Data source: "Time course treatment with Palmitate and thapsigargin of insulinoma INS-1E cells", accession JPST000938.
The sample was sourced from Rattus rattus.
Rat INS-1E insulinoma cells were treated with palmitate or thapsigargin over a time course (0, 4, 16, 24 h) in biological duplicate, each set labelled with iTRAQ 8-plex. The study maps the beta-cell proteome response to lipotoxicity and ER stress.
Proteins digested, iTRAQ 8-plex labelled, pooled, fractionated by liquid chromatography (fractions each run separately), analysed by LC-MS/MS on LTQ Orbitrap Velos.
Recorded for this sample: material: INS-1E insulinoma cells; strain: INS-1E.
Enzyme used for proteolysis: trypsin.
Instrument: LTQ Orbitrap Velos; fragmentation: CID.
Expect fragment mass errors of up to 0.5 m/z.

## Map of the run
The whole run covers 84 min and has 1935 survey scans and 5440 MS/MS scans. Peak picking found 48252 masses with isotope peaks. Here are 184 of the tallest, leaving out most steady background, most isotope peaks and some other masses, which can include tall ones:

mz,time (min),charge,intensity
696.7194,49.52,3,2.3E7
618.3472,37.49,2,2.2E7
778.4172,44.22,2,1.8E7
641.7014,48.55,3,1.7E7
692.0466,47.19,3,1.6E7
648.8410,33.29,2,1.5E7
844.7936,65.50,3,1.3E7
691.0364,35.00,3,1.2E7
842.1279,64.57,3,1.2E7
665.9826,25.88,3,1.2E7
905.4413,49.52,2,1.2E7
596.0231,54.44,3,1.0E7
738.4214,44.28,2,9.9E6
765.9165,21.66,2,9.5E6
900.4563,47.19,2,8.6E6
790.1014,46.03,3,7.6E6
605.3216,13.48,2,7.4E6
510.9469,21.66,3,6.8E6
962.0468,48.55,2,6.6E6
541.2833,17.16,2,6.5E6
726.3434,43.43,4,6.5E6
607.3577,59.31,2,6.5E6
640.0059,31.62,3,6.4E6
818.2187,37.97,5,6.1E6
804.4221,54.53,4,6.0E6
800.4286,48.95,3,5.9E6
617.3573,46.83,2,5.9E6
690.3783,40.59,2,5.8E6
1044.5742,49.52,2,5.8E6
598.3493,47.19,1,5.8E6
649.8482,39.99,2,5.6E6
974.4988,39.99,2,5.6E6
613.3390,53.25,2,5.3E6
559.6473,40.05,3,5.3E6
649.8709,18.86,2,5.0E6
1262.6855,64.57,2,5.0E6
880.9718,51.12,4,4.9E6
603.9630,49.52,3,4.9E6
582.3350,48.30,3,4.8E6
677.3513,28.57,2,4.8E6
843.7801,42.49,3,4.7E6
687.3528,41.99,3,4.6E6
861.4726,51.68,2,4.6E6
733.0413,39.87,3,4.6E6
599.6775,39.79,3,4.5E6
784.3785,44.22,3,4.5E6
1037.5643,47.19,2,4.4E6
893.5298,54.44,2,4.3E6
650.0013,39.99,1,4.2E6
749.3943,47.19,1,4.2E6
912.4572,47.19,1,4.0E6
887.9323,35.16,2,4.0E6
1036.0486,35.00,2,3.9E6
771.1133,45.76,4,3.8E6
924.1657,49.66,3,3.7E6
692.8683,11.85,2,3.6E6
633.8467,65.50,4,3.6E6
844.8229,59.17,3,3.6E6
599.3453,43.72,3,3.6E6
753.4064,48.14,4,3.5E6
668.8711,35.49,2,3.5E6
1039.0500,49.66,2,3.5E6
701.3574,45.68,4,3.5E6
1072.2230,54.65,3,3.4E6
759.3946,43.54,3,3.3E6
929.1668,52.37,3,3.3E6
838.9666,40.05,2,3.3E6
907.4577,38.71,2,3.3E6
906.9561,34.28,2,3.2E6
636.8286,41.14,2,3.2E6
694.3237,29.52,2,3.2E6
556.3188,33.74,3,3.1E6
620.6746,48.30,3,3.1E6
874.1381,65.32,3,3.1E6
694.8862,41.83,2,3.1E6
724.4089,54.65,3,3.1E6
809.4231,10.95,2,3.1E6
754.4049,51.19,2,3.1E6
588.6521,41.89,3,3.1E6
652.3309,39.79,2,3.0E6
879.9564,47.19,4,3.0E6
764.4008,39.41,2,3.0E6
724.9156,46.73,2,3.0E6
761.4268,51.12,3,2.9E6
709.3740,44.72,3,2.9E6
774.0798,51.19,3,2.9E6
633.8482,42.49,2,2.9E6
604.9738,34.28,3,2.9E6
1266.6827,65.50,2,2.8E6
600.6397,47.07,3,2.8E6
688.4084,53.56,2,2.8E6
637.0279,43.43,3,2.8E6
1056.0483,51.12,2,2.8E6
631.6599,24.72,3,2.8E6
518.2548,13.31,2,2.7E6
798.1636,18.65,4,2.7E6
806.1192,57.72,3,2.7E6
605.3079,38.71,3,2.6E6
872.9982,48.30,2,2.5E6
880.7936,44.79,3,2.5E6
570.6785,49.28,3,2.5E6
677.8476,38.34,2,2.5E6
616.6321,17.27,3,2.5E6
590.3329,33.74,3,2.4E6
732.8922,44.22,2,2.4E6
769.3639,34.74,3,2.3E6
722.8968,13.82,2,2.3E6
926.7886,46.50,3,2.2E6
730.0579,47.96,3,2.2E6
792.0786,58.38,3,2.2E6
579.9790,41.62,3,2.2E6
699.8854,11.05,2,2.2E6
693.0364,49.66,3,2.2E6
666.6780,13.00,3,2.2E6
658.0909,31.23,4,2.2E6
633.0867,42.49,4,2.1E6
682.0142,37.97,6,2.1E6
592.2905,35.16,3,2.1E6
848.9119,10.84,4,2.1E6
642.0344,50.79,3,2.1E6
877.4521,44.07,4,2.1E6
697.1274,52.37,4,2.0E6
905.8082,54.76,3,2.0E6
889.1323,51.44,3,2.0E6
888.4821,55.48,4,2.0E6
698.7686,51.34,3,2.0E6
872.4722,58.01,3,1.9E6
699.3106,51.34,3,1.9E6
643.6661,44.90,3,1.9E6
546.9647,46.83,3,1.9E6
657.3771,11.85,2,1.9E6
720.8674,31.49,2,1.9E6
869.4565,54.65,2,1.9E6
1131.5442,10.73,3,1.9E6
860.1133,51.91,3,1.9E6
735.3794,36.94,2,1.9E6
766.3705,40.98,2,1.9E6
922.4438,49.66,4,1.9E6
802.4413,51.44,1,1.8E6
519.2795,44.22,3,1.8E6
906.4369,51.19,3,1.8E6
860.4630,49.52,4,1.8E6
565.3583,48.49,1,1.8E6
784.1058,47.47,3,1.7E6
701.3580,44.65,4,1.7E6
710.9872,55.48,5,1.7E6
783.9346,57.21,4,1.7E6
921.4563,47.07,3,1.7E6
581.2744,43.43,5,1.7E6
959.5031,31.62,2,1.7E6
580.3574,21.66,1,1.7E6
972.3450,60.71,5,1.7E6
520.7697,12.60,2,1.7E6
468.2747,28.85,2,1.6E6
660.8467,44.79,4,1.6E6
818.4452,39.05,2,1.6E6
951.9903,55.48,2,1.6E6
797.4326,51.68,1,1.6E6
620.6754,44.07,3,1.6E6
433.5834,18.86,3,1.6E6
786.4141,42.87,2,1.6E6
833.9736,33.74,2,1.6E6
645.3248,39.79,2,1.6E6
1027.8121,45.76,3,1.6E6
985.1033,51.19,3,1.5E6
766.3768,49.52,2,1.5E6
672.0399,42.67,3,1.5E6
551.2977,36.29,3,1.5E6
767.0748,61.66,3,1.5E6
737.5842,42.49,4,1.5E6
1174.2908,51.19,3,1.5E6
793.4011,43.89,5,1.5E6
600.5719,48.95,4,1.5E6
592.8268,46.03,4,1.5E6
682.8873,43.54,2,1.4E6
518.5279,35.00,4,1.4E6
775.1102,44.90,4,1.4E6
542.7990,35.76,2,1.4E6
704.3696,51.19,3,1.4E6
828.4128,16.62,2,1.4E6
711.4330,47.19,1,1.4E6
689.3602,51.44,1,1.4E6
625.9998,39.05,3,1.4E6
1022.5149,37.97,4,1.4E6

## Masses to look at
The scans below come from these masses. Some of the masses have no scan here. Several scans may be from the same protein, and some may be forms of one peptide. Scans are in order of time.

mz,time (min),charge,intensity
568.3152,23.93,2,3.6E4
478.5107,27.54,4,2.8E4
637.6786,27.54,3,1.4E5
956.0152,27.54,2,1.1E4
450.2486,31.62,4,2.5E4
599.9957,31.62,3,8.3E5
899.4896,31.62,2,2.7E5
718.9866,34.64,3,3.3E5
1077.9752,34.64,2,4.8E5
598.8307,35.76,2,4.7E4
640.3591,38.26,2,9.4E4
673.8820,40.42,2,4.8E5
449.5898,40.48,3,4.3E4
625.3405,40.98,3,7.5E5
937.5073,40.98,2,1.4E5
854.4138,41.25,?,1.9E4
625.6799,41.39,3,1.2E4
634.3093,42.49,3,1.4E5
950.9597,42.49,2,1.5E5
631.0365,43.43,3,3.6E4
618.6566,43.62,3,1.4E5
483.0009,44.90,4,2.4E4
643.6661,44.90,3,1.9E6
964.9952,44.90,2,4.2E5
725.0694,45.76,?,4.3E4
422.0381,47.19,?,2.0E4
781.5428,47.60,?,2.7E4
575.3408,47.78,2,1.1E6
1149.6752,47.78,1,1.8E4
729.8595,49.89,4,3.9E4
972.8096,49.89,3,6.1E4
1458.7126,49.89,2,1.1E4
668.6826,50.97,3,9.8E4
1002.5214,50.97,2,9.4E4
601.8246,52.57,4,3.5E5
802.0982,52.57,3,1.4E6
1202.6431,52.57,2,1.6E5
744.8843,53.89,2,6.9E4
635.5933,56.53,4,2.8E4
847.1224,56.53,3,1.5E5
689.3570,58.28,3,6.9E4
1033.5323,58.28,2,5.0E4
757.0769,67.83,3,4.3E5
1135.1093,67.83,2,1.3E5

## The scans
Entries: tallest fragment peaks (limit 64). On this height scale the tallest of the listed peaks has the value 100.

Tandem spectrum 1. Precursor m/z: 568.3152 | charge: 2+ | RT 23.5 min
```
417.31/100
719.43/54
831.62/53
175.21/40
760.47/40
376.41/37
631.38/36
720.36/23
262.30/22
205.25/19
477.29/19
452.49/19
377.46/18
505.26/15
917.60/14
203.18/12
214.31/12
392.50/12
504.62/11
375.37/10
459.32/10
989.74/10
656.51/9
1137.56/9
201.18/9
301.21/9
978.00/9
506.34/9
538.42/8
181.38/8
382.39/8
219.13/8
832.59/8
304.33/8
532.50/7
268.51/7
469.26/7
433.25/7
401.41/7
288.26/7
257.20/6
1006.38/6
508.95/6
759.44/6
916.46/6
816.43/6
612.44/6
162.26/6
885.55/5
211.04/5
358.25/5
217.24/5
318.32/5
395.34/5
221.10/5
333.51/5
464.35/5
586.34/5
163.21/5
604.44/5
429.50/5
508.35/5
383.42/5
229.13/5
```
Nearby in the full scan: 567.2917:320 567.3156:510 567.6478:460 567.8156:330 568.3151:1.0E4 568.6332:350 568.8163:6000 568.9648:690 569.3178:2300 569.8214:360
Call: (+304.21)-AEVDLER - 0.55 / (+304.21)-AEVDELR - 0.35
Different peptides fit this precursor.
From: CXXC-type zinc finger protein 1 (Cxxc1, F7EKZ5, Rattus norvegicus), if the peptide is right
What each peak is, taking the likeliest candidate:
175.21: y1
304.33: y2
417.31: y3
631.38: y5
760.47: y6
376.41: b1
505.26: b2
604.44: b3
719.43: b4
586.34: b3-H2O
477.29: a2
720.36: b4 13C

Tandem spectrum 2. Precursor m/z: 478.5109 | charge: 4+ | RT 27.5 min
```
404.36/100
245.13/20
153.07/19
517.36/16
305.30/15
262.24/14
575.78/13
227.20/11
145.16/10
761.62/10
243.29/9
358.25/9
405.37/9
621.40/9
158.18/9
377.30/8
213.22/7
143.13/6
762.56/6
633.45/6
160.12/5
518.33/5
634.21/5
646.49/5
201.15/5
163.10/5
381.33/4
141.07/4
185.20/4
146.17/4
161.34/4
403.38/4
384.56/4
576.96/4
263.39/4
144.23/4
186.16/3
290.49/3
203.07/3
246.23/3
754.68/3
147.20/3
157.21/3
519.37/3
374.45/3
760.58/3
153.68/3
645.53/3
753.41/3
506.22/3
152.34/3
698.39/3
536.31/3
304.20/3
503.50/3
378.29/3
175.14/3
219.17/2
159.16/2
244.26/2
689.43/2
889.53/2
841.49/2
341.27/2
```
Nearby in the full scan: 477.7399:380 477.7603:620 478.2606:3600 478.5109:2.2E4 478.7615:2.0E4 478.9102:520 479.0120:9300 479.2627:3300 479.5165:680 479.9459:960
Call: (+304.21)-VIEDPK(+304.21)DEDSR - 0.99
From: tRNA (guanine(37)-N1)-methyltransferase (Trmt5, A6HC55, Rattus norvegicus)
What each peak is:
175.14: y1
262.24: y2
377.30: y3
506.22: y4
621.40: y5
575.78: y7²⁺
633.45: y8²⁺
404.36: b1
517.36: b2
646.49: b3
761.62: b4
158.18: y1-NH3
245.13: y2-NH3
378.29: y3 13C
405.37: b1 13C
518.33: b2 13C
762.56: b4 13C

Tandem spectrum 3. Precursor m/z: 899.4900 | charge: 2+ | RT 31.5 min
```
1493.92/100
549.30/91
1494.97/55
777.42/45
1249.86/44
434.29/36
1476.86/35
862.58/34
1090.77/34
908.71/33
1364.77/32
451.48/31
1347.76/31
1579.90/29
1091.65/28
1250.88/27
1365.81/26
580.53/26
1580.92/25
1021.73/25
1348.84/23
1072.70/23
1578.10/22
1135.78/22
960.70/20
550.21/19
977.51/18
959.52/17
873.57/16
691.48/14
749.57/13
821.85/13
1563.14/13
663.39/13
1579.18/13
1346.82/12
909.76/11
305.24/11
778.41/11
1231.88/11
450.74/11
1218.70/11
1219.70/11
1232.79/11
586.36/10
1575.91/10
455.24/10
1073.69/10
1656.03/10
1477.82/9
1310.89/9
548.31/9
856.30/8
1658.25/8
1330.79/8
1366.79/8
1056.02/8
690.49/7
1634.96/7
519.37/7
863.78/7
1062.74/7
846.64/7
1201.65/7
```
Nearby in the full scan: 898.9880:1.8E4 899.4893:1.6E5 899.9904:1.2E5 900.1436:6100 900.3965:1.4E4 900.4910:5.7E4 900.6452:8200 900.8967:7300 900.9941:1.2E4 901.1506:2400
Call: (+304.21)-EDNNLSLQEK(+304.21) - 0.99
From: IQ motif containing GTPase activating protein 1 (Iqgap1, A0A8I6AJK7, Rattus norvegicus)
What each peak is:
451.48: y1
580.53: y2
821.85: y4
908.71: y5
455.24: y5²⁺
1021.73: y6
1135.78: y7
1249.86: y8
1364.77: y9
434.29: b1
549.30: b2
663.39: b3
777.42: b4
977.51: b6
1090.77: b7
1218.70: b8
1347.76: b9
690.49: y3-H2O
691.48: y3-NH3
1231.88: y8-H2O
1346.82: y9-H2O
873.57: b5-NH3
959.52: b6-H2O
960.70: b6-NH3
1072.70: b7-H2O
1201.65: b8-NH3
1330.79: b9-NH3
749.57: a4
1062.74: a7
550.21: b2 13C
778.41: b4 13C
909.76: y5 13C
1091.65: b7 13C
1232.79: y8-H2O 13C
1250.88: y8 13C
1348.84: b9 13C
1365.81: y9 13C

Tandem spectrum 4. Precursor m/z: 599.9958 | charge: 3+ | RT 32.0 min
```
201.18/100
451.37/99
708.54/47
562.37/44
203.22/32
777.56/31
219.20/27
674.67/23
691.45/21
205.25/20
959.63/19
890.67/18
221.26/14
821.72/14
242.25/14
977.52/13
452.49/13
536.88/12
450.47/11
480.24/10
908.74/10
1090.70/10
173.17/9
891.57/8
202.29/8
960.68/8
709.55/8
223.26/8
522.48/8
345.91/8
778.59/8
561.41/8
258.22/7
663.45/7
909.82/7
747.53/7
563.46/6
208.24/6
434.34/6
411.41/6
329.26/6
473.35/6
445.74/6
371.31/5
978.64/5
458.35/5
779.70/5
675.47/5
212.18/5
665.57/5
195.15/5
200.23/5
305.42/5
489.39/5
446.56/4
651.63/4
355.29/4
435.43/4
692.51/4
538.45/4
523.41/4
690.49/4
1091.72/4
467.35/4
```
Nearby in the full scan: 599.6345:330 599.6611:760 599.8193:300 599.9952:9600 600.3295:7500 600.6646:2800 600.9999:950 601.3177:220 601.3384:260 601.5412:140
Same neutral mass as scan 3, in a different charge state and at about the same time. The peaks in common include scan 3's b3, b4, b6, b7, y1, y4 and y5.
Call: (+304.21)-EDNNLSLQEK(+304.21) - 0.99
From: IQ motif containing GTPase activating protein 1 (Iqgap1, A0A8I6AJK7, Rattus norvegicus)
What each peak is:
451.37: y1
708.54: y3
821.72: y4
411.41: y4²⁺
908.74: y5
663.45: b3
777.56: b4
890.67: b5
977.52: b6
489.39: b6²⁺
1090.70: b7
674.67: b9²⁺
690.49: y3-H2O
691.45: y3-NH3
959.63: b6-H2O
536.88: b7-H2O²⁺
665.57: b9-H2O²⁺
452.49: y1 13C
692.51: y3-NH3 13C
709.55: y3 13C
778.59: b4 13C
891.57: b5 13C
909.82: y5 13C
960.68: b6-H2O 13C
978.64: b6 13C
1091.72: b7 13C

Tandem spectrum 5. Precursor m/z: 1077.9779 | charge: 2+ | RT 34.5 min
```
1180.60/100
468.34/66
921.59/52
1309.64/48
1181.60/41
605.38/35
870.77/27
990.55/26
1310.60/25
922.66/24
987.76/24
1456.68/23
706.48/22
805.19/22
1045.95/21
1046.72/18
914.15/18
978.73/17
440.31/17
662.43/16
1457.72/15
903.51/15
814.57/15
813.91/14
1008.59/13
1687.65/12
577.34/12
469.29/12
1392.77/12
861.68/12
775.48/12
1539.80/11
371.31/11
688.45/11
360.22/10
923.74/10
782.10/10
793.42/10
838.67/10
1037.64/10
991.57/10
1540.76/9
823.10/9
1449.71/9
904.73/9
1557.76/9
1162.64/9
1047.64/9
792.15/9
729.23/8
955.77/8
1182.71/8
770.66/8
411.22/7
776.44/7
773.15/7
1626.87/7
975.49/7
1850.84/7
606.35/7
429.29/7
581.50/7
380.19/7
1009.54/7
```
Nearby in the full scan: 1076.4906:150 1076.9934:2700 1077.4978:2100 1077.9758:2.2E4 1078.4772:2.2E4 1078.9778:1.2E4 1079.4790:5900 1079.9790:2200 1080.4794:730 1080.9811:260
Call: (+304.21)-YHTSQSGDEM(+15.99)TSLSEY - 0.99
From: Heat shock protein HSP 90-beta (Hsp90ab1, P34058, Rattus norvegicus)
What each peak is:
975.49: y8
1449.71: y13
1687.65: y15
468.34: b1
605.38: b2
706.48: b3
793.42: b4
921.59: b5
1008.59: b6
1180.60: b8
1309.64: b9
1456.68: b10
1557.76: b11
823.10: b12²⁺
380.19: y3-H2O
688.45: b3-H2O
775.48: b4-H2O
903.51: b5-H2O
990.55: b6-H2O
1162.64: b8-H2O
1539.80: b11-H2O
1626.87: b12-H2O
440.31: a1
577.34: a2
1037.64: a7
469.29: b1 13C
606.35: b2 13C
922.66: b5 13C
1009.54: b6 13C
1181.60: b8 13C
1310.60: b9 13C
1457.72: b10 13C
1540.76: b11-H2O 13C

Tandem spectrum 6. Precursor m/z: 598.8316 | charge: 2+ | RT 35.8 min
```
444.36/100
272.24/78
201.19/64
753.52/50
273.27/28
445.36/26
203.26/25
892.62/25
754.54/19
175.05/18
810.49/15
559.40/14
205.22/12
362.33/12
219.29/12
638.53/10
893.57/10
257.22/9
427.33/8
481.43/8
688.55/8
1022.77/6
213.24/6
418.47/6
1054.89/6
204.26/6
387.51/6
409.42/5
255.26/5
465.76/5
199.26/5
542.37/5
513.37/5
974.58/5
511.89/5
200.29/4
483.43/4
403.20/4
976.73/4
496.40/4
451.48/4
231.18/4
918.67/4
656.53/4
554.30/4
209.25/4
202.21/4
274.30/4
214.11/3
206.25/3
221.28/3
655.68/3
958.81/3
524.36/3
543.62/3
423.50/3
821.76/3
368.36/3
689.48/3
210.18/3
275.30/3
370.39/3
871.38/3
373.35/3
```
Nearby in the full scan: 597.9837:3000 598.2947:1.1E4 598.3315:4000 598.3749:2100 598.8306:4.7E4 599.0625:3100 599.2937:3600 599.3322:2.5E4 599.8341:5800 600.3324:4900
Call: (+304.21)-GFEDGIVR - 0.99
From: NFU1 iron-sulfur cluster scaffold homolog, mitochondrial (Nfu1, D3ZA85, Rattus norvegicus)
What each peak is:
175.05: y1
387.51: y3
444.36: y4
559.40: y5
688.55: y6
362.33: b1
638.53: b3
753.52: b4
810.49: b5
1022.77: b7
257.22: y2-NH3
370.39: y3-NH3
427.33: y4-NH3
542.37: y5-NH3
481.43: a2
445.36: y4 13C
689.48: y6 13C
754.54: b4 13C

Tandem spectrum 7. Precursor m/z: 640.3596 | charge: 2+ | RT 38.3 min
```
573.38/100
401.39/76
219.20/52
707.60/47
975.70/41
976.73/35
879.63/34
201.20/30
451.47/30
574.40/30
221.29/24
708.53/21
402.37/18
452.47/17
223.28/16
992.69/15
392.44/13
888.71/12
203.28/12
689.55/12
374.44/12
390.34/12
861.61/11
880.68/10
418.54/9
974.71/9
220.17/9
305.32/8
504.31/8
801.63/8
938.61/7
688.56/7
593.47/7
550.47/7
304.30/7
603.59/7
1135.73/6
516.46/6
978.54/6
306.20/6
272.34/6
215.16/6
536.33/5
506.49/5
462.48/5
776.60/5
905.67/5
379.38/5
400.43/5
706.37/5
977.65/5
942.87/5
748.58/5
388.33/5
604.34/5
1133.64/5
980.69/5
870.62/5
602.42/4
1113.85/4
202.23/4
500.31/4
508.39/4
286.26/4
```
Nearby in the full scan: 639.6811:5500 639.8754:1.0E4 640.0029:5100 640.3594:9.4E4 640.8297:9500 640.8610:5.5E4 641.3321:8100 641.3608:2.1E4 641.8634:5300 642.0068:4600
Call: (+304.21)-SSLDGDIIR - 0.99
From: Leucyl-cystinyl aminopeptidase (Lnpep, P97629, Rattus norvegicus)
What each peak is:
516.46: y4
573.38: y5
688.56: y6
801.63: y7
888.71: y8
392.44: b1
707.60: b4
879.63: b6
992.69: b7
870.62: y8-H2O
689.55: b4-H2O
861.61: b6-H2O
974.71: b7-H2O
451.47: a2
401.39: y3 or y7²⁺
574.40: y5 13C
708.53: b4 13C
880.68: b6 13C

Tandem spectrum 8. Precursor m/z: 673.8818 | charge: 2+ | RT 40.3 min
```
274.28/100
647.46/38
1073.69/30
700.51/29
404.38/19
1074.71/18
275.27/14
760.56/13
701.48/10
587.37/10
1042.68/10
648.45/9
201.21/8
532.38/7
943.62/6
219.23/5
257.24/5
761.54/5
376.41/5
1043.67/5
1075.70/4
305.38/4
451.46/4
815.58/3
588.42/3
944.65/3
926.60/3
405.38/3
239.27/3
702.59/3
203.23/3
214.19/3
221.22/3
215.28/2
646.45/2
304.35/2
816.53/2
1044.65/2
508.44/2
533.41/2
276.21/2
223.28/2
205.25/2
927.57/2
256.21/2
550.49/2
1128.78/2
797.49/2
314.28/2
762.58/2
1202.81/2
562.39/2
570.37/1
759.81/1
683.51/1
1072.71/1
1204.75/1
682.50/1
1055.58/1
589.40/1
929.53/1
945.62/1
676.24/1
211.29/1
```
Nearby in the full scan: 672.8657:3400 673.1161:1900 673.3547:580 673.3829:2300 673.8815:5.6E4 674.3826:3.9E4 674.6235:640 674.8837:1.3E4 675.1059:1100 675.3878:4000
Call: (+304.21)-VQDLPTDVR - 0.99
From: Peroxisomal ATPase PEX6 (Pex6, P54777, Rattus norvegicus)
What each peak is:
274.28: y2
587.37: y5
700.51: y6
815.58: y7
943.62: y8
404.38: b1
532.38: b2
647.46: b3
760.56: b4
1073.69: b7
257.24: y2-NH3
926.60: y8-NH3
376.41: a1
405.38: b1 13C
533.41: b2 13C
588.42: y5 13C
648.45: b3 13C
701.48: y6 13C
761.54: b4 13C
816.53: y7 13C
927.57: y8-NH3 13C
944.65: y8 13C
1074.71: b7 13C

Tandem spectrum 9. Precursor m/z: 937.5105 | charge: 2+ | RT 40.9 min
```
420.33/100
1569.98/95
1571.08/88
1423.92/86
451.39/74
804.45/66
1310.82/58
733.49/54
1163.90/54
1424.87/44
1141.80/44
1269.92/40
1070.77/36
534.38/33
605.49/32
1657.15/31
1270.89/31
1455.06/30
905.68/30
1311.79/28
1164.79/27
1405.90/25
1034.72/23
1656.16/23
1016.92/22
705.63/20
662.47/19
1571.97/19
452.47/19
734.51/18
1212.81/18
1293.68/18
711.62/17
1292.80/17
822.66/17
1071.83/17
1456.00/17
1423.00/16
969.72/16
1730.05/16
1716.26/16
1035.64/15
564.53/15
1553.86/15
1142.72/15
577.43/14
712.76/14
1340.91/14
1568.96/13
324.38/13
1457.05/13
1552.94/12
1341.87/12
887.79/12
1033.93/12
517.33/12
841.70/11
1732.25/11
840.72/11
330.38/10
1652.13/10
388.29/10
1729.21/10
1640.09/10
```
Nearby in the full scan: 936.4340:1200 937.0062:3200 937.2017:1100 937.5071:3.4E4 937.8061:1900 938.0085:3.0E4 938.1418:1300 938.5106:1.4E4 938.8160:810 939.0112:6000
Call: (+304.21)-DNAGAATEEFIK(+304.21) - 0.99
From: Fructose-bisphosphate aldolase C (Aldoc, P09117, Rattus norvegicus)
What each peak is:
451.39: y1
564.53: y2
711.62: y3
840.72: y4
969.72: y5
1070.77: y6
1141.80: y7
1212.81: y8
1269.92: y9
1340.91: y10
1455.06: y11
420.33: b1
534.38: b2
605.49: b3
662.47: b4
733.49: b5
804.45: b6
905.68: b7
1034.72: b8
1163.90: b9
1310.82: b10
1423.92: b11
822.66: y4-H2O
517.33: b2-NH3
1292.80: b10-H2O
1293.68: b10-NH3
1405.90: b11-H2O
577.43: a3
705.63: a5
452.47: y1 13C
734.51: b5 13C
1035.64: b8 13C
1071.83: y6 13C
1142.72: y7 13C
1164.79: b9 13C
1270.89: y9 13C
1311.79: b10 13C
1341.87: y10 13C
1424.87: b11 13C
1456.00: y11 13C

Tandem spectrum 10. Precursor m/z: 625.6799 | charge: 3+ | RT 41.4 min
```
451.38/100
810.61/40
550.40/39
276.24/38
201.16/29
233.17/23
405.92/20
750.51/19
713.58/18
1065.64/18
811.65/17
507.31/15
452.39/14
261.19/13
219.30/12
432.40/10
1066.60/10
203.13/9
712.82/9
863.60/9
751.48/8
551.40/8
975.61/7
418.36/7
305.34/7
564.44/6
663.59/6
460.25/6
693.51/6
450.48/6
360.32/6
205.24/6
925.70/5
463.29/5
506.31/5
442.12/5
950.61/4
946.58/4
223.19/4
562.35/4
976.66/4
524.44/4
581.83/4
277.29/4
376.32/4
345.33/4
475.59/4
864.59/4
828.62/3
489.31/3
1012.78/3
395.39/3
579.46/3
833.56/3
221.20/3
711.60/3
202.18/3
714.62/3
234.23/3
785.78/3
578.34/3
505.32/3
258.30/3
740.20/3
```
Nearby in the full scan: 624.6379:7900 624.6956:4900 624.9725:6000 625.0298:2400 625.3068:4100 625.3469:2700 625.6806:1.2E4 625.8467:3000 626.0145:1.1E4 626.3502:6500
Call: (+304.21)-SDVSGLSDPYVK(+304.21) - 0.99
From: Synaptotagmin-4 (Syt4, P50232, Rattus norvegicus)
What each peak is:
451.38: y1
550.40: y2
713.58: y3
810.61: y4
405.92: y4²⁺
925.70: y5
1012.78: y6
507.31: b2
693.51: b4
750.51: b5
863.60: b6
432.40: b6²⁺
950.61: b7
1065.64: b8
663.59: b10²⁺
712.82: b11²⁺
578.34: a3
452.39: y1 13C
551.40: y2 13C
714.62: y3 13C
751.48: b5 13C
811.65: y4 13C
864.59: b6 13C
1066.60: b8 13C

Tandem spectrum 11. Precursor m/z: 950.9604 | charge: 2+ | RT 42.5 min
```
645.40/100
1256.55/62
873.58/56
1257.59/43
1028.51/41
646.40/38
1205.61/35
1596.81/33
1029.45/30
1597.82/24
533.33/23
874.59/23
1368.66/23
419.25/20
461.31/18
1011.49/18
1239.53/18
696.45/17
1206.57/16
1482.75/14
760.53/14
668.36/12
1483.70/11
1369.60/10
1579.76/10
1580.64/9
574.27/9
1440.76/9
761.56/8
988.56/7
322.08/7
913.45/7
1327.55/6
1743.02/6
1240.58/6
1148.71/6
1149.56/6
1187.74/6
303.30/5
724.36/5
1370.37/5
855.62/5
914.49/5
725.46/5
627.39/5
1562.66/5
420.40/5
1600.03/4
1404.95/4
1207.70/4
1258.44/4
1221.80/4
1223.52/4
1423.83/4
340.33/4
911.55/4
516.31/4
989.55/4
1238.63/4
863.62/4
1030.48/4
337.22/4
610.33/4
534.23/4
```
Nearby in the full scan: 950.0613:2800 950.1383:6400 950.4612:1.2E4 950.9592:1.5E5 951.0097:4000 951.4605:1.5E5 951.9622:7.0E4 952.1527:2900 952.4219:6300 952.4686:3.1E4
Call: (+304.21)-NNYGC(+57.02)DLDALGTGAR - 0.99
From: Neuralized-like protein 4 (Neurl4, D4A198, Rattus norvegicus)
What each peak is:
303.30: y3
461.31: y5
574.27: y6
645.40: y7
760.53: y8
873.58: y9
988.56: y10
1148.71: y11
1205.61: y12
1368.66: y13
1482.75: y14
419.25: b1
533.33: b2
696.45: b3
913.45: b5
1028.51: b6
1256.55: b8
1327.55: b9
1440.76: b10
627.39: y7-H2O
855.62: y9-H2O
1187.74: y12-H2O
516.31: b2-NH3
1011.49: b6-NH3
1238.63: b8-H2O
1239.53: b8-NH3
1423.83: b10-NH3
668.36: a3
420.40: b1 13C
534.23: b2 13C
646.40: y7 13C
761.56: y8 13C
874.59: y9 13C
989.55: y10 13C
1029.45: b6 13C
1206.57: y12 13C
1240.58: b8-NH3 13C
1257.59: b8 13C
1369.60: y13 13C
1483.70: y14 13C

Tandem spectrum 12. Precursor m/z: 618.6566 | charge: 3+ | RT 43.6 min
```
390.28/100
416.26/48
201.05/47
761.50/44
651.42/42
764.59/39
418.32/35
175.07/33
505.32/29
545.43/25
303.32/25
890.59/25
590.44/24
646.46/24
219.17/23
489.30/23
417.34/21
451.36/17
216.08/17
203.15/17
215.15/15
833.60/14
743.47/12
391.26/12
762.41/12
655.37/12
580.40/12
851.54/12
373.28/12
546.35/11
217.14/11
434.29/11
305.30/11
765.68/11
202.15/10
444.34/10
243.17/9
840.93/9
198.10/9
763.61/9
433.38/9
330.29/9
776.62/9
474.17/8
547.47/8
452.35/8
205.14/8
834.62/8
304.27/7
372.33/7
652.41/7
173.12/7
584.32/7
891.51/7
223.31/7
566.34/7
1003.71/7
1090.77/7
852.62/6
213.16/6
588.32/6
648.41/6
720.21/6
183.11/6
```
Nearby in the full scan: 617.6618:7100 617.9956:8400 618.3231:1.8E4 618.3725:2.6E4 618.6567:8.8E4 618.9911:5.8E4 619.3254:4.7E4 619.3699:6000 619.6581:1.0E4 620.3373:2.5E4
Call: (+304.21)-QM(+15.99)ALSLEDTELQR - 0.99
From: Rhotekin (Rtkn, Q6V7V2, Rattus norvegicus)
What each peak is:
175.07: y1
303.32: y2
416.26: y3
545.43: y4
646.46: y5
761.50: y6
890.59: y7
1003.71: y8
1090.77: y9
433.38: b1
580.40: b2
651.42: b3
764.59: b4
851.54: b5
655.37: b9²⁺
720.21: b10²⁺
776.62: b11²⁺
743.47: y6-H2O
372.33: y6-H2O²⁺
833.60: b5-H2O
546.35: y4 13C
652.41: b3 13C
762.41: y6 13C
765.68: b4 13C
852.62: b5 13C
891.51: y7 13C

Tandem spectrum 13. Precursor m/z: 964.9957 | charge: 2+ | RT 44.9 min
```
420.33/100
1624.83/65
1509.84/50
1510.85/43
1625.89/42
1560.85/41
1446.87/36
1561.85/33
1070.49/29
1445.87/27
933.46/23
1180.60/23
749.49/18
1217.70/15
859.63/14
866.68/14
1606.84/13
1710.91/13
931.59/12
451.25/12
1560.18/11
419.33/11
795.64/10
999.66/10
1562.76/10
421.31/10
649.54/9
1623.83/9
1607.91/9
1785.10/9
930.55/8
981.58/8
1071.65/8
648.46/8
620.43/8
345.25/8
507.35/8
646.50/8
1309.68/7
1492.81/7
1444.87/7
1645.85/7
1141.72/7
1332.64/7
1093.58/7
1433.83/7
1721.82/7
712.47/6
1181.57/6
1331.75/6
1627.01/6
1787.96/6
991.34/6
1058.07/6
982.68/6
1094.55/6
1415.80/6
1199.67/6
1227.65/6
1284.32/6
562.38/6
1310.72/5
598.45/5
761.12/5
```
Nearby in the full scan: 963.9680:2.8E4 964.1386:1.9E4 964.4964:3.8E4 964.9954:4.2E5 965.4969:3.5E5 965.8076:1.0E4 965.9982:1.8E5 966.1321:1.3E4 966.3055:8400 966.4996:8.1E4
Call: (+304.21)-N(+0.98)SLESYAFNM(+15.99)K(+304.21) - 0.98
From: Heat shock cognate 71 kDa protein (Hspa8, P63018, Rattus norvegicus)
What each peak is:
451.25: y1
598.45: y2
712.47: y3
859.63: y4
930.55: y5
1093.58: y6
1180.60: y7
1309.68: y8
1509.84: y10
420.33: b1
507.35: b2
620.43: b3
749.49: b4
999.66: b6
1070.49: b7
1217.70: b8
1331.75: b9
646.50: y8-H2O²⁺
1492.81: y10-NH3
981.58: b6-H2O
1199.67: b8-H2O
421.31: b1 13C
1071.65: b7 13C
1094.55: y6 13C
1181.57: y7 13C
1310.72: y8 13C
1510.85: y10 13C

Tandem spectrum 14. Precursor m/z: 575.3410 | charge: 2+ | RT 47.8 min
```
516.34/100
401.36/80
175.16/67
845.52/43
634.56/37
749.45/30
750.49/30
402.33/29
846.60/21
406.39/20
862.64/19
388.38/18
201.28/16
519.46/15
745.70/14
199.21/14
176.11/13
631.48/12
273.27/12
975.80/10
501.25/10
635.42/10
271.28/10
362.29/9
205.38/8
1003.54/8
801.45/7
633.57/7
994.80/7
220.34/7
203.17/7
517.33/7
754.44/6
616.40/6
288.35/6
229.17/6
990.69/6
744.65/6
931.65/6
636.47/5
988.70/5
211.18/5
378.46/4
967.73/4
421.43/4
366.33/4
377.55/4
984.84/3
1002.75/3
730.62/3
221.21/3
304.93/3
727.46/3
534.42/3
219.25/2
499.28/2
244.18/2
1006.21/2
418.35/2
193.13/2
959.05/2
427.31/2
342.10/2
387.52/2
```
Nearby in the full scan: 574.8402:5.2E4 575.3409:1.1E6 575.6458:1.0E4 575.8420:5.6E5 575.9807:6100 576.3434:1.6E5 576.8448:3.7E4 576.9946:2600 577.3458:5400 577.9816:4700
Call: (+304.21)-TIDDLLR - 0.99
From: E3 ubiquitin-protein ligase RAD18 (Rad18, A0JPN0, Rattus norvegicus)
What each peak is:
175.16: y1
288.35: y2
401.36: y3
516.34: y4
631.48: y5
744.65: y6
406.39: b1
519.46: b2
634.56: b3
749.45: b4
862.64: b5
975.80: b6
271.28: y2-NH3
727.46: y6-NH3
501.25: b2-H2O
616.40: b3-H2O
378.46: a1
402.33: y3 13C
517.33: y4 13C
635.42: b3 13C

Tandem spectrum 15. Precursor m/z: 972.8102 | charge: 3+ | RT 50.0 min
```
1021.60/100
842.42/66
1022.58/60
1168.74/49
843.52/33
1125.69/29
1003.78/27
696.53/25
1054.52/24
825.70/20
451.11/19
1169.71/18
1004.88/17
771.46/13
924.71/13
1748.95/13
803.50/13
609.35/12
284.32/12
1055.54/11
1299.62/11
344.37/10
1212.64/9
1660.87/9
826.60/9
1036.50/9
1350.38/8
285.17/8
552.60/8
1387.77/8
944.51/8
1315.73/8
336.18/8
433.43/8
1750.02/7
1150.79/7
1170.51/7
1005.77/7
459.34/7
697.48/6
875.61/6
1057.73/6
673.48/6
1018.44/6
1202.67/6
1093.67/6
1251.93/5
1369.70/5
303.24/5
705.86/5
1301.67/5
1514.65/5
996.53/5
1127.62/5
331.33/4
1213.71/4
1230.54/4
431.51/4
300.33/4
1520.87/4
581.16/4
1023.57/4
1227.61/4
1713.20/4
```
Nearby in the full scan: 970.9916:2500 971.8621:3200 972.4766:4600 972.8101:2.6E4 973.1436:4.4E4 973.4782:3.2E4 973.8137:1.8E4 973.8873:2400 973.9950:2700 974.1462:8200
Call: (+304.21)-QM(+15.99)DFPGESSSQSFFPVESGTK(+304.21) - 0.99
From: Zinc finger protein 638 (Zfp638, A0ABK0LYF2, Rattus norvegicus)
What each peak is:
451.11: y1
609.35: y3
696.53: y4
825.70: y5
924.71: y6
1021.60: y7
1168.74: y8
1315.73: y9
842.42: b4
996.53: b6
1125.69: b7
1212.64: b8
1299.62: b9
1514.65: b11
1748.95: b13
1003.78: y7-H2O
1150.79: y8-H2O
1369.70: b10-NH3
697.48: y4 13C
826.60: y5 13C
843.52: b4 13C
1004.88: y7-H2O 13C
1022.58: y7 13C
1169.71: y8 13C
1213.71: b8 13C
1750.02: b13 13C

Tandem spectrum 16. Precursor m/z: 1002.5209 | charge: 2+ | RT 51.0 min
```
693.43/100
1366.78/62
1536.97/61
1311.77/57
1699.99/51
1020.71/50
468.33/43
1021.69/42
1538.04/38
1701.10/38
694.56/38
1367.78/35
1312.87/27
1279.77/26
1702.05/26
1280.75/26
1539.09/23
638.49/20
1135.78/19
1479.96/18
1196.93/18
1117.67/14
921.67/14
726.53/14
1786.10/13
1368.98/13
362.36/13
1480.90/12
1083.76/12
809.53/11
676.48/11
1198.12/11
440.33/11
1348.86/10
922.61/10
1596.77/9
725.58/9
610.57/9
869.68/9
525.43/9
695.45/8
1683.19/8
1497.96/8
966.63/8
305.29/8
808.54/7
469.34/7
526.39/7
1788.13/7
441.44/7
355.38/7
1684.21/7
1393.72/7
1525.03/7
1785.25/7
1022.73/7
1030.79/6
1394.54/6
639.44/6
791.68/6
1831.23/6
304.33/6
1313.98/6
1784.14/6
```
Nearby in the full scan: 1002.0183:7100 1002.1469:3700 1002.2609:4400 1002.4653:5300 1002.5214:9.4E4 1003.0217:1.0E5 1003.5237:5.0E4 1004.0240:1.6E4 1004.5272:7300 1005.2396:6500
Call: (+304.21)-YGLSGSDVLDNVAYAR - 0.99
From: DNA repair protein RAD51 homolog (Rad51, A6HPE0, Rattus norvegicus)
What each peak is:
693.43: y6
808.54: y7
921.67: y8
1020.71: y9
1135.78: y10
1279.77: y12
1366.78: y13
1479.96: y14
1536.97: y15
468.33: b1
525.43: b2
638.49: b3
725.58: b4
869.68: b6
1083.76: b8
1196.93: b9
1311.77: b10
1525.03: b12
676.48: y6-NH3
791.68: y7-NH3
1117.67: y10-H2O
1348.86: y13-H2O
966.63: b7-H2O
440.33: a1
610.57: a3
469.34: b1 13C
639.44: b3 13C
694.56: y6 13C
922.61: y8 13C
1198.12: b9 13C
1280.75: y12 13C
1312.87: b10 13C
1367.78: y13 13C
1480.90: y14 13C
1538.04: y15 13C

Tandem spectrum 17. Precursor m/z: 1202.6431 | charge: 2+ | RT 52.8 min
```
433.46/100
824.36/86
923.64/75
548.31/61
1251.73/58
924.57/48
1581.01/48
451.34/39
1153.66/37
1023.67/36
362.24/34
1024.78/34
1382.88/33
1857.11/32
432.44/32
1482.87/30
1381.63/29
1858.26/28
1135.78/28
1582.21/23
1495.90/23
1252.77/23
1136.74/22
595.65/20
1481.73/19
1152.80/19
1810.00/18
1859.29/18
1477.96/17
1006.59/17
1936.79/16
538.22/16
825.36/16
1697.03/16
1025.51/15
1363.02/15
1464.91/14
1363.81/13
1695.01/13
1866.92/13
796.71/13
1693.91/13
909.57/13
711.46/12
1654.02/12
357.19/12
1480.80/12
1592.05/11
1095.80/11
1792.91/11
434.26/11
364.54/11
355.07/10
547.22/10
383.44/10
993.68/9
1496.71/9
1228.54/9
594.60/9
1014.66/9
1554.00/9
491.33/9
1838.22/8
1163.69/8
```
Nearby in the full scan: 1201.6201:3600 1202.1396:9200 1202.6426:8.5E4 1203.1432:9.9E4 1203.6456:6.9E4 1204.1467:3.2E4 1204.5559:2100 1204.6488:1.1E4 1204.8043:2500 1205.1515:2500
Call: (+304.21)-GADYLVTEVENGGSLGSK(+304.21) - 0.99
From: Pyruvate kinase PKM (Pkm, P11980, Rattus norvegicus)
What each peak is:
451.34: y1
538.22: y2
595.65: y3
909.57: y7
1023.67: y8
1152.80: y9
1251.73: y10
1481.73: y12
1581.01: y13
1693.91: y14
1857.11: y15
362.24: b1
433.46: b2
548.31: b3
711.46: b4
824.36: b5
923.64: b6
1153.66: b8
1381.63: b10
1495.90: b11
1697.03: b14
1810.00: b15
1866.92: b16
1464.91: y12-NH3
1477.96: b11-H2O
1792.91: b15-NH3
1006.59: b7-H2O or y8-NH3
1135.78: b8-H2O or y9-NH3
434.26: b2 13C
825.36: b5 13C
924.57: b6 13C
1496.71: b11 13C
1695.01: y14 13C
1858.26: y15 13C

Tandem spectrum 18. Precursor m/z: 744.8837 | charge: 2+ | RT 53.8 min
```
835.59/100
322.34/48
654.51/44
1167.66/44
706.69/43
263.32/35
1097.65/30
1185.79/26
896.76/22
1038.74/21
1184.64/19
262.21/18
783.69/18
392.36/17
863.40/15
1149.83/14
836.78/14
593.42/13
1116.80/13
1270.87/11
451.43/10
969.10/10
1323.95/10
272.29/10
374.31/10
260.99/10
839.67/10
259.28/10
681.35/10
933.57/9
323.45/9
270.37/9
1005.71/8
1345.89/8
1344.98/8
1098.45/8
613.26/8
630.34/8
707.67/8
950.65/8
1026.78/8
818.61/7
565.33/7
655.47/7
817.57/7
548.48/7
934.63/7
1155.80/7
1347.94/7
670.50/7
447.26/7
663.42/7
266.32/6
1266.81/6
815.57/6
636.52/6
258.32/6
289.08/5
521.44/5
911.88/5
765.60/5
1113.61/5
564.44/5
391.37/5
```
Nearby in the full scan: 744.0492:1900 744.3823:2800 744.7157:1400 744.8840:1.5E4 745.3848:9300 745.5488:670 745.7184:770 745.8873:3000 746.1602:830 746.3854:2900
Call: (+304.21)-SFDEIAAEFR - 0.99
From: Solute carrier family 2, facilitated glucose transporter member 2 (Slc2a2, P12336, Rattus norvegicus)
What each peak is:
322.34: y2
451.43: y3
593.42: y5
706.69: y6
835.59: y7
950.65: y8
1097.65: y9
392.36: b1
654.51: b3
783.69: b4
896.76: b5
1038.74: b7
1167.66: b8
817.57: y7-H2O
818.61: y7-NH3
933.57: y8-NH3
521.44: b2-H2O
636.52: b3-H2O
765.60: b4-H2O
655.47: b3 13C
707.67: y6 13C
836.78: y7 13C
934.63: y8-NH3 13C

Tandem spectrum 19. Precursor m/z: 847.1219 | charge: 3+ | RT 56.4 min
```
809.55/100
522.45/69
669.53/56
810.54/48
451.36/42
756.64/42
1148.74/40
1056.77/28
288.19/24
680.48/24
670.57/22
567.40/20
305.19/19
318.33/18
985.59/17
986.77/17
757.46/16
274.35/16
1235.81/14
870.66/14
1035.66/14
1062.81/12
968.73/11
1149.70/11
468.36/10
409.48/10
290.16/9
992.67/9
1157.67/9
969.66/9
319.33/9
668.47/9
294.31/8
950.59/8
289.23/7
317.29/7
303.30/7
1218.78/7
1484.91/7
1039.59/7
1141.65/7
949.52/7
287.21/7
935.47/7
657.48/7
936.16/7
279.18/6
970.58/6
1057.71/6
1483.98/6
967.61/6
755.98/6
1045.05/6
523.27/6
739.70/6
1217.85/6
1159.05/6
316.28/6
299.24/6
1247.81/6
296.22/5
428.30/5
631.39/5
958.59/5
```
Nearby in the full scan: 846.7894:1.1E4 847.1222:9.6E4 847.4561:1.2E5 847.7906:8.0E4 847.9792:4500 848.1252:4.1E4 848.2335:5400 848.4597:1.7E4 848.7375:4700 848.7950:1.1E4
Call: (+304.21)-YVLEPEISFTADNSFAK(+304.21) - 0.99
From: UDP-glucose:glycoprotein glucosyltransferase 1 (Uggt1, Q9JLA3, Rattus norvegicus)
What each peak is:
451.36: y1
522.45: y2
669.53: y3
756.64: y4
870.66: y5
985.59: y6
1056.77: y7
1157.67: y8
468.36: b1
567.40: b2
680.48: b3
809.55: b4
1035.66: b6
1148.74: b7
1235.81: b8
1483.98: b10
936.16: b14²⁺
1045.05: b16²⁺
967.61: y6-H2O
1039.59: y7-NH3
1217.85: b8-H2O
523.27: y2 13C
670.57: y3 13C
757.46: y4 13C
810.54: b4 13C
1057.71: y7 13C
1149.70: b7 13C
1484.91: b10 13C

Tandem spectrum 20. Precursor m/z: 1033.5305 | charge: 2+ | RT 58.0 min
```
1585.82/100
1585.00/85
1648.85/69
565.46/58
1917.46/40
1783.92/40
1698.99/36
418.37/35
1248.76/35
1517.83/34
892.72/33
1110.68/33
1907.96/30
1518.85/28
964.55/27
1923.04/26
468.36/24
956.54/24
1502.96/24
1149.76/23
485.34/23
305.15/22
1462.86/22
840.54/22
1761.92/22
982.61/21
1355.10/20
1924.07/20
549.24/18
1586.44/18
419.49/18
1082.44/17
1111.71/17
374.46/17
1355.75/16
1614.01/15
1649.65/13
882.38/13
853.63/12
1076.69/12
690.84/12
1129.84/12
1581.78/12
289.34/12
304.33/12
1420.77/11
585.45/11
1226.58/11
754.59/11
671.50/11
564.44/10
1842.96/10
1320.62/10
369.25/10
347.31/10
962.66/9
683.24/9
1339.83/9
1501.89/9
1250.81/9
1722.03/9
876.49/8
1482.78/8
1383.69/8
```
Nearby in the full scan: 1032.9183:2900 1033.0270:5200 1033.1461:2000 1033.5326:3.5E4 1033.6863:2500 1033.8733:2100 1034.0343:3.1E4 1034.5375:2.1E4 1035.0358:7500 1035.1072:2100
Call: (+304.21)-LFM(+15.99)EDQEVAVVYFR - 0.99
From: Glutathione synthetase (Gss, P46413, Rattus norvegicus)
What each peak is:
485.34: y3
754.59: y6
853.63: y7
982.61: y8
1110.68: y9
1501.89: y12
1648.85: y13
418.37: b1
565.46: b2
956.54: b5
1383.69: b9
1482.78: b10
1581.78: b11
304.33: y2-H2O
305.15: y2-NH3
468.36: y3-NH3
964.55: y8-H2O
1355.75: a9
1111.71: y9 13C

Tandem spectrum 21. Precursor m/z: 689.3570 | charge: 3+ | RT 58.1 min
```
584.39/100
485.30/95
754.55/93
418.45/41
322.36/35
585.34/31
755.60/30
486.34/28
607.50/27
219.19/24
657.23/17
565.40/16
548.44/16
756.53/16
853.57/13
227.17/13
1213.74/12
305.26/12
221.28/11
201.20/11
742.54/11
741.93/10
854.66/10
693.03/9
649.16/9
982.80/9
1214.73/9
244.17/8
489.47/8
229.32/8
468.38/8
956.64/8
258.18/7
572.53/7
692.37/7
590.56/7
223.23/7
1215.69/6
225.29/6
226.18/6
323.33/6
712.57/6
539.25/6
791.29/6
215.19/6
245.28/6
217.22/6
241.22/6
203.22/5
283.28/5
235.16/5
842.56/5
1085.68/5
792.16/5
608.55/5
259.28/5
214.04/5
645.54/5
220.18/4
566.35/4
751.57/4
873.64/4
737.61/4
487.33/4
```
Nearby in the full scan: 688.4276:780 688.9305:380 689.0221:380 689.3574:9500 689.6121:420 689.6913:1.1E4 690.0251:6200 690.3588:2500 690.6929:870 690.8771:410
Same neutral mass as scan 20, in a different charge state and at about the same time. Shared peaks include that scan's b1, b2, b5, y3, y6 and y7.
Call: (+304.21)-LFM(+15.99)EDQEVAVVYFR - 0.99
From: Glutathione synthetase (Gss, P46413, Rattus norvegicus)
What each peak is:
322.36: y2
485.30: y3
584.39: y4
754.55: y6
853.57: y7
751.57: y12²⁺
418.45: b1
565.40: b2
712.57: b3
956.64: b5
1213.74: b7
607.50: b7²⁺
657.23: b8²⁺
692.37: b9²⁺
741.93: b10²⁺
305.26: y2-NH3
468.38: y3-NH3
548.44: b2-NH3
486.34: y3 13C
585.34: y4 13C
755.60: y6 13C
1214.73: b7 13C

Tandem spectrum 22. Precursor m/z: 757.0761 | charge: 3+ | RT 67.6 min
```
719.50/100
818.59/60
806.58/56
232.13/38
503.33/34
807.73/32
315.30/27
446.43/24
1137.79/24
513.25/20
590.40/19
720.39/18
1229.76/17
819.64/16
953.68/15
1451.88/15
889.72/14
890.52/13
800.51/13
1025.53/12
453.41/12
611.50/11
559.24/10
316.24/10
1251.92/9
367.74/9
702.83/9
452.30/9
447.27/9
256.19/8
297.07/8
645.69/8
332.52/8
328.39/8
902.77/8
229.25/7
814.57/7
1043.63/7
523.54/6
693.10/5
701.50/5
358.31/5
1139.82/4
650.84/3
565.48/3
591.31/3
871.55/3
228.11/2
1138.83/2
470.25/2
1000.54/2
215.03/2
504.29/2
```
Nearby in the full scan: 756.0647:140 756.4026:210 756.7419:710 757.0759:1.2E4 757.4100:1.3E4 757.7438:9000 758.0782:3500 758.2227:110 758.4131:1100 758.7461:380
Call: (+304.21)-FALGIFAINEAVESGDVGR - 0.99
From: IQ motif containing GTPase activating protein 1 (Iqgap1, A0A8I6AJK7, Rattus norvegicus)
What each peak is:
232.13: y2
446.43: y4
503.33: y5
590.40: y6
719.50: y7
818.59: y8
889.72: y9
452.30: b1
523.54: b2
806.58: b5
953.68: b6
1137.79: b8
1251.92: b9
1451.88: b11
701.50: y7-H2O
800.51: y8-H2O
871.55: y9-H2O
1000.54: y10-H2O
447.27: y4 13C
504.29: y5 13C
591.31: y6 13C
720.39: y7 13C
807.73: b5 13C
819.64: y8 13C
1138.83: b8 13C

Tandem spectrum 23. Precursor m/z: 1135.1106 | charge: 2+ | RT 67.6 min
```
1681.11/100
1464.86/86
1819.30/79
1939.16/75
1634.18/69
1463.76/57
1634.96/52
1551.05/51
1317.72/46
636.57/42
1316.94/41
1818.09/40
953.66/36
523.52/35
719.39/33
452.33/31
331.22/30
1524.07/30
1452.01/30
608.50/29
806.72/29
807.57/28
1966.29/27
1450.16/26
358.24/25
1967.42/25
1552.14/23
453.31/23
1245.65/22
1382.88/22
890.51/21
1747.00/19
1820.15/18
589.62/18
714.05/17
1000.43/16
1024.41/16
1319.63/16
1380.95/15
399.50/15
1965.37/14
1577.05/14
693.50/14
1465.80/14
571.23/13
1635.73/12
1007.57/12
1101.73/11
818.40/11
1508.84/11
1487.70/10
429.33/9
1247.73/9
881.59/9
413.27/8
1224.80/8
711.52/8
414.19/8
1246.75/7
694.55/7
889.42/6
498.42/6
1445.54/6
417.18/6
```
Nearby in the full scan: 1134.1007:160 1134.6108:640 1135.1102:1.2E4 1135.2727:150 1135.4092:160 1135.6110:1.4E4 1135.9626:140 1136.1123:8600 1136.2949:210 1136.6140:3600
The same neutral mass as scan 22, in a different charge state and at about the same time. Shared peaks include scan 22's b1, b2, b5, b6, b11, y7, y8 and y9.
Call: (+304.21)-FALGIFAINEAVESGDVGR - 0.99
From: IQ motif containing GTPase activating protein 1 (Iqgap1, A0A8I6AJK7, Rattus norvegicus)
What each peak is:
331.22: y3
719.39: y7
818.40: y8
889.42: y9
1245.65: y12
1316.94: y13
1463.76: y14
1577.05: y15
1634.18: y16
1747.00: y17
1818.09: y18
452.33: b1
523.52: b2
636.57: b3
693.50: b4
806.72: b5
953.66: b6
1380.95: b10
1452.01: b11
1551.05: b12
1939.16: b16
429.33: y4-NH3
608.50: a3
694.55: b4 13C
1246.75: y12 13C
1552.14: b12 13C

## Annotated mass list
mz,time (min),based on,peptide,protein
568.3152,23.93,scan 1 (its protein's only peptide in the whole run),(+304.21)-AEVDLER (uncertain),"Cxxc1, if the peptide is right (rests on one peptide)"
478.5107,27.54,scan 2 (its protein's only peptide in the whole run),(+304.21)-VIEDPK(+304.21)DEDSR,Trmt5 (rests on one peptide)
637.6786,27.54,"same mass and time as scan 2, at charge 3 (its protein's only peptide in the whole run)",(+304.21)-VIEDPK(+304.21)DEDSR,Trmt5 (rests on one peptide)
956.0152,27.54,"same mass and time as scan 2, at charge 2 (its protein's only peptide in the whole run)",(+304.21)-VIEDPK(+304.21)DEDSR,Trmt5 (rests on one peptide)
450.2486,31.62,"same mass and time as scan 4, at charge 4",(+304.21)-EDNNLSLQEK(+304.21),Iqgap1
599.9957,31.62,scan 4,(+304.21)-EDNNLSLQEK(+304.21),Iqgap1
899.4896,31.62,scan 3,(+304.21)-EDNNLSLQEK(+304.21),Iqgap1
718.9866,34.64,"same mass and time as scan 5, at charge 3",(+304.21)-YHTSQSGDEM(+15.99)TSLSEY,Hsp90ab1
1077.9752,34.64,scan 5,(+304.21)-YHTSQSGDEM(+15.99)TSLSEY,Hsp90ab1
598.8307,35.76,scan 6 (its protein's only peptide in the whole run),(+304.21)-GFEDGIVR,Nfu1 (rests on one peptide)
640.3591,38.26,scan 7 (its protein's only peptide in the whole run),(+304.21)-SSLDGDIIR,Lnpep (rests on one peptide)
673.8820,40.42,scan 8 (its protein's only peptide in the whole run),(+304.21)-VQDLPTDVR,Pex6 (rests on one peptide)
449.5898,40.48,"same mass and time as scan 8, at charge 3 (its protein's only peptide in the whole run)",(+304.21)-VQDLPTDVR,Pex6 (rests on one peptide)
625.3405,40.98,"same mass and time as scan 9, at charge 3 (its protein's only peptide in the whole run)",(+304.21)-DNAGAATEEFIK(+304.21),Aldoc (rests on one peptide)
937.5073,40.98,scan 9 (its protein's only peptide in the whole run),(+304.21)-DNAGAATEEFIK(+304.21),Aldoc (rests on one peptide)
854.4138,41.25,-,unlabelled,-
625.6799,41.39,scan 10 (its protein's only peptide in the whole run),(+304.21)-SDVSGLSDPYVK(+304.21),Syt4 (rests on one peptide)
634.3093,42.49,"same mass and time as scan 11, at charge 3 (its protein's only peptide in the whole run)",(+304.21)-NNYGC(+57.02)DLDALGTGAR,Neurl4 (rests on one peptide)
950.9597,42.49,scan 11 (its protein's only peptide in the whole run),(+304.21)-NNYGC(+57.02)DLDALGTGAR,Neurl4 (rests on one peptide)
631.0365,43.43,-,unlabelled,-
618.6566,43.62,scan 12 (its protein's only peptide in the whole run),(+304.21)-QM(+15.99)ALSLEDTELQR,Rtkn (rests on one peptide)
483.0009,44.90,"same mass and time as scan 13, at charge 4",(+304.21)-N(+0.98)SLESYAFNM(+15.99)K(+304.21),Hspa8
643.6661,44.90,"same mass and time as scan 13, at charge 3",(+304.21)-N(+0.98)SLESYAFNM(+15.99)K(+304.21),Hspa8
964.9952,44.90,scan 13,(+304.21)-N(+0.98)SLESYAFNM(+15.99)K(+304.21),Hspa8
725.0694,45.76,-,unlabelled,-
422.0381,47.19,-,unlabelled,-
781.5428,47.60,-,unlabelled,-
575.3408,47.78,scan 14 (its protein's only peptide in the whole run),(+304.21)-TIDDLLR,Rad18 (rests on one peptide)
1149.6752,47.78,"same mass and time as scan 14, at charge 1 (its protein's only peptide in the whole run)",(+304.21)-TIDDLLR,Rad18 (rests on one peptide)
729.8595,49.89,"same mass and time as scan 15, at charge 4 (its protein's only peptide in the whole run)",(+304.21)-QM(+15.99)DFPGESSSQSFFPVESGTK(+304.21),Zfp638 (rests on one peptide)
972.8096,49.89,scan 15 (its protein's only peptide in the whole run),(+304.21)-QM(+15.99)DFPGESSSQSFFPVESGTK(+304.21),Zfp638 (rests on one peptide)
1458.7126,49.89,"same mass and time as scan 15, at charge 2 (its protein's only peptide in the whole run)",(+304.21)-QM(+15.99)DFPGESSSQSFFPVESGTK(+304.21),Zfp638 (rests on one peptide)
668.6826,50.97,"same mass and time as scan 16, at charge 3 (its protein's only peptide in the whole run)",(+304.21)-YGLSGSDVLDNVAYAR,Rad51 (rests on one peptide)
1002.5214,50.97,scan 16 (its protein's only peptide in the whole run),(+304.21)-YGLSGSDVLDNVAYAR,Rad51 (rests on one peptide)
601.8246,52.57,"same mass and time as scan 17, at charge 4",(+304.21)-GADYLVTEVENGGSLGSK(+304.21),Pkm
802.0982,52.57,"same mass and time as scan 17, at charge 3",(+304.21)-GADYLVTEVENGGSLGSK(+304.21),Pkm
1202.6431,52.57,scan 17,(+304.21)-GADYLVTEVENGGSLGSK(+304.21),Pkm
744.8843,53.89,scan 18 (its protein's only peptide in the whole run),(+304.21)-SFDEIAAEFR,Slc2a2 (rests on one peptide)
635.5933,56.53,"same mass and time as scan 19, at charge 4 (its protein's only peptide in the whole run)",(+304.21)-YVLEPEISFTADNSFAK(+304.21),Uggt1 (rests on one peptide)
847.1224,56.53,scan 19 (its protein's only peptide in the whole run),(+304.21)-YVLEPEISFTADNSFAK(+304.21),Uggt1 (rests on one peptide)
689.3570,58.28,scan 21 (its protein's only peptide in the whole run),(+304.21)-LFM(+15.99)EDQEVAVVYFR,Gss (rests on one peptide)
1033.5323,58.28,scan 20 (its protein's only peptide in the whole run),(+304.21)-LFM(+15.99)EDQEVAVVYFR,Gss (rests on one peptide)
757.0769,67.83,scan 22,(+304.21)-FALGIFAINEAVESGDVGR,Iqgap1
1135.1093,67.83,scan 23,(+304.21)-FALGIFAINEAVESGDVGR,Iqgap1

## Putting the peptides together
- Scans 3, 4, 22 and 23: 2 peptides of IQ motif containing GTPase activating protein 1 (Iqgap1, A0A8I6AJK7, Rattus norvegicus). These scans cover residues 742-760 and 1565-1574 of its 1776 residues.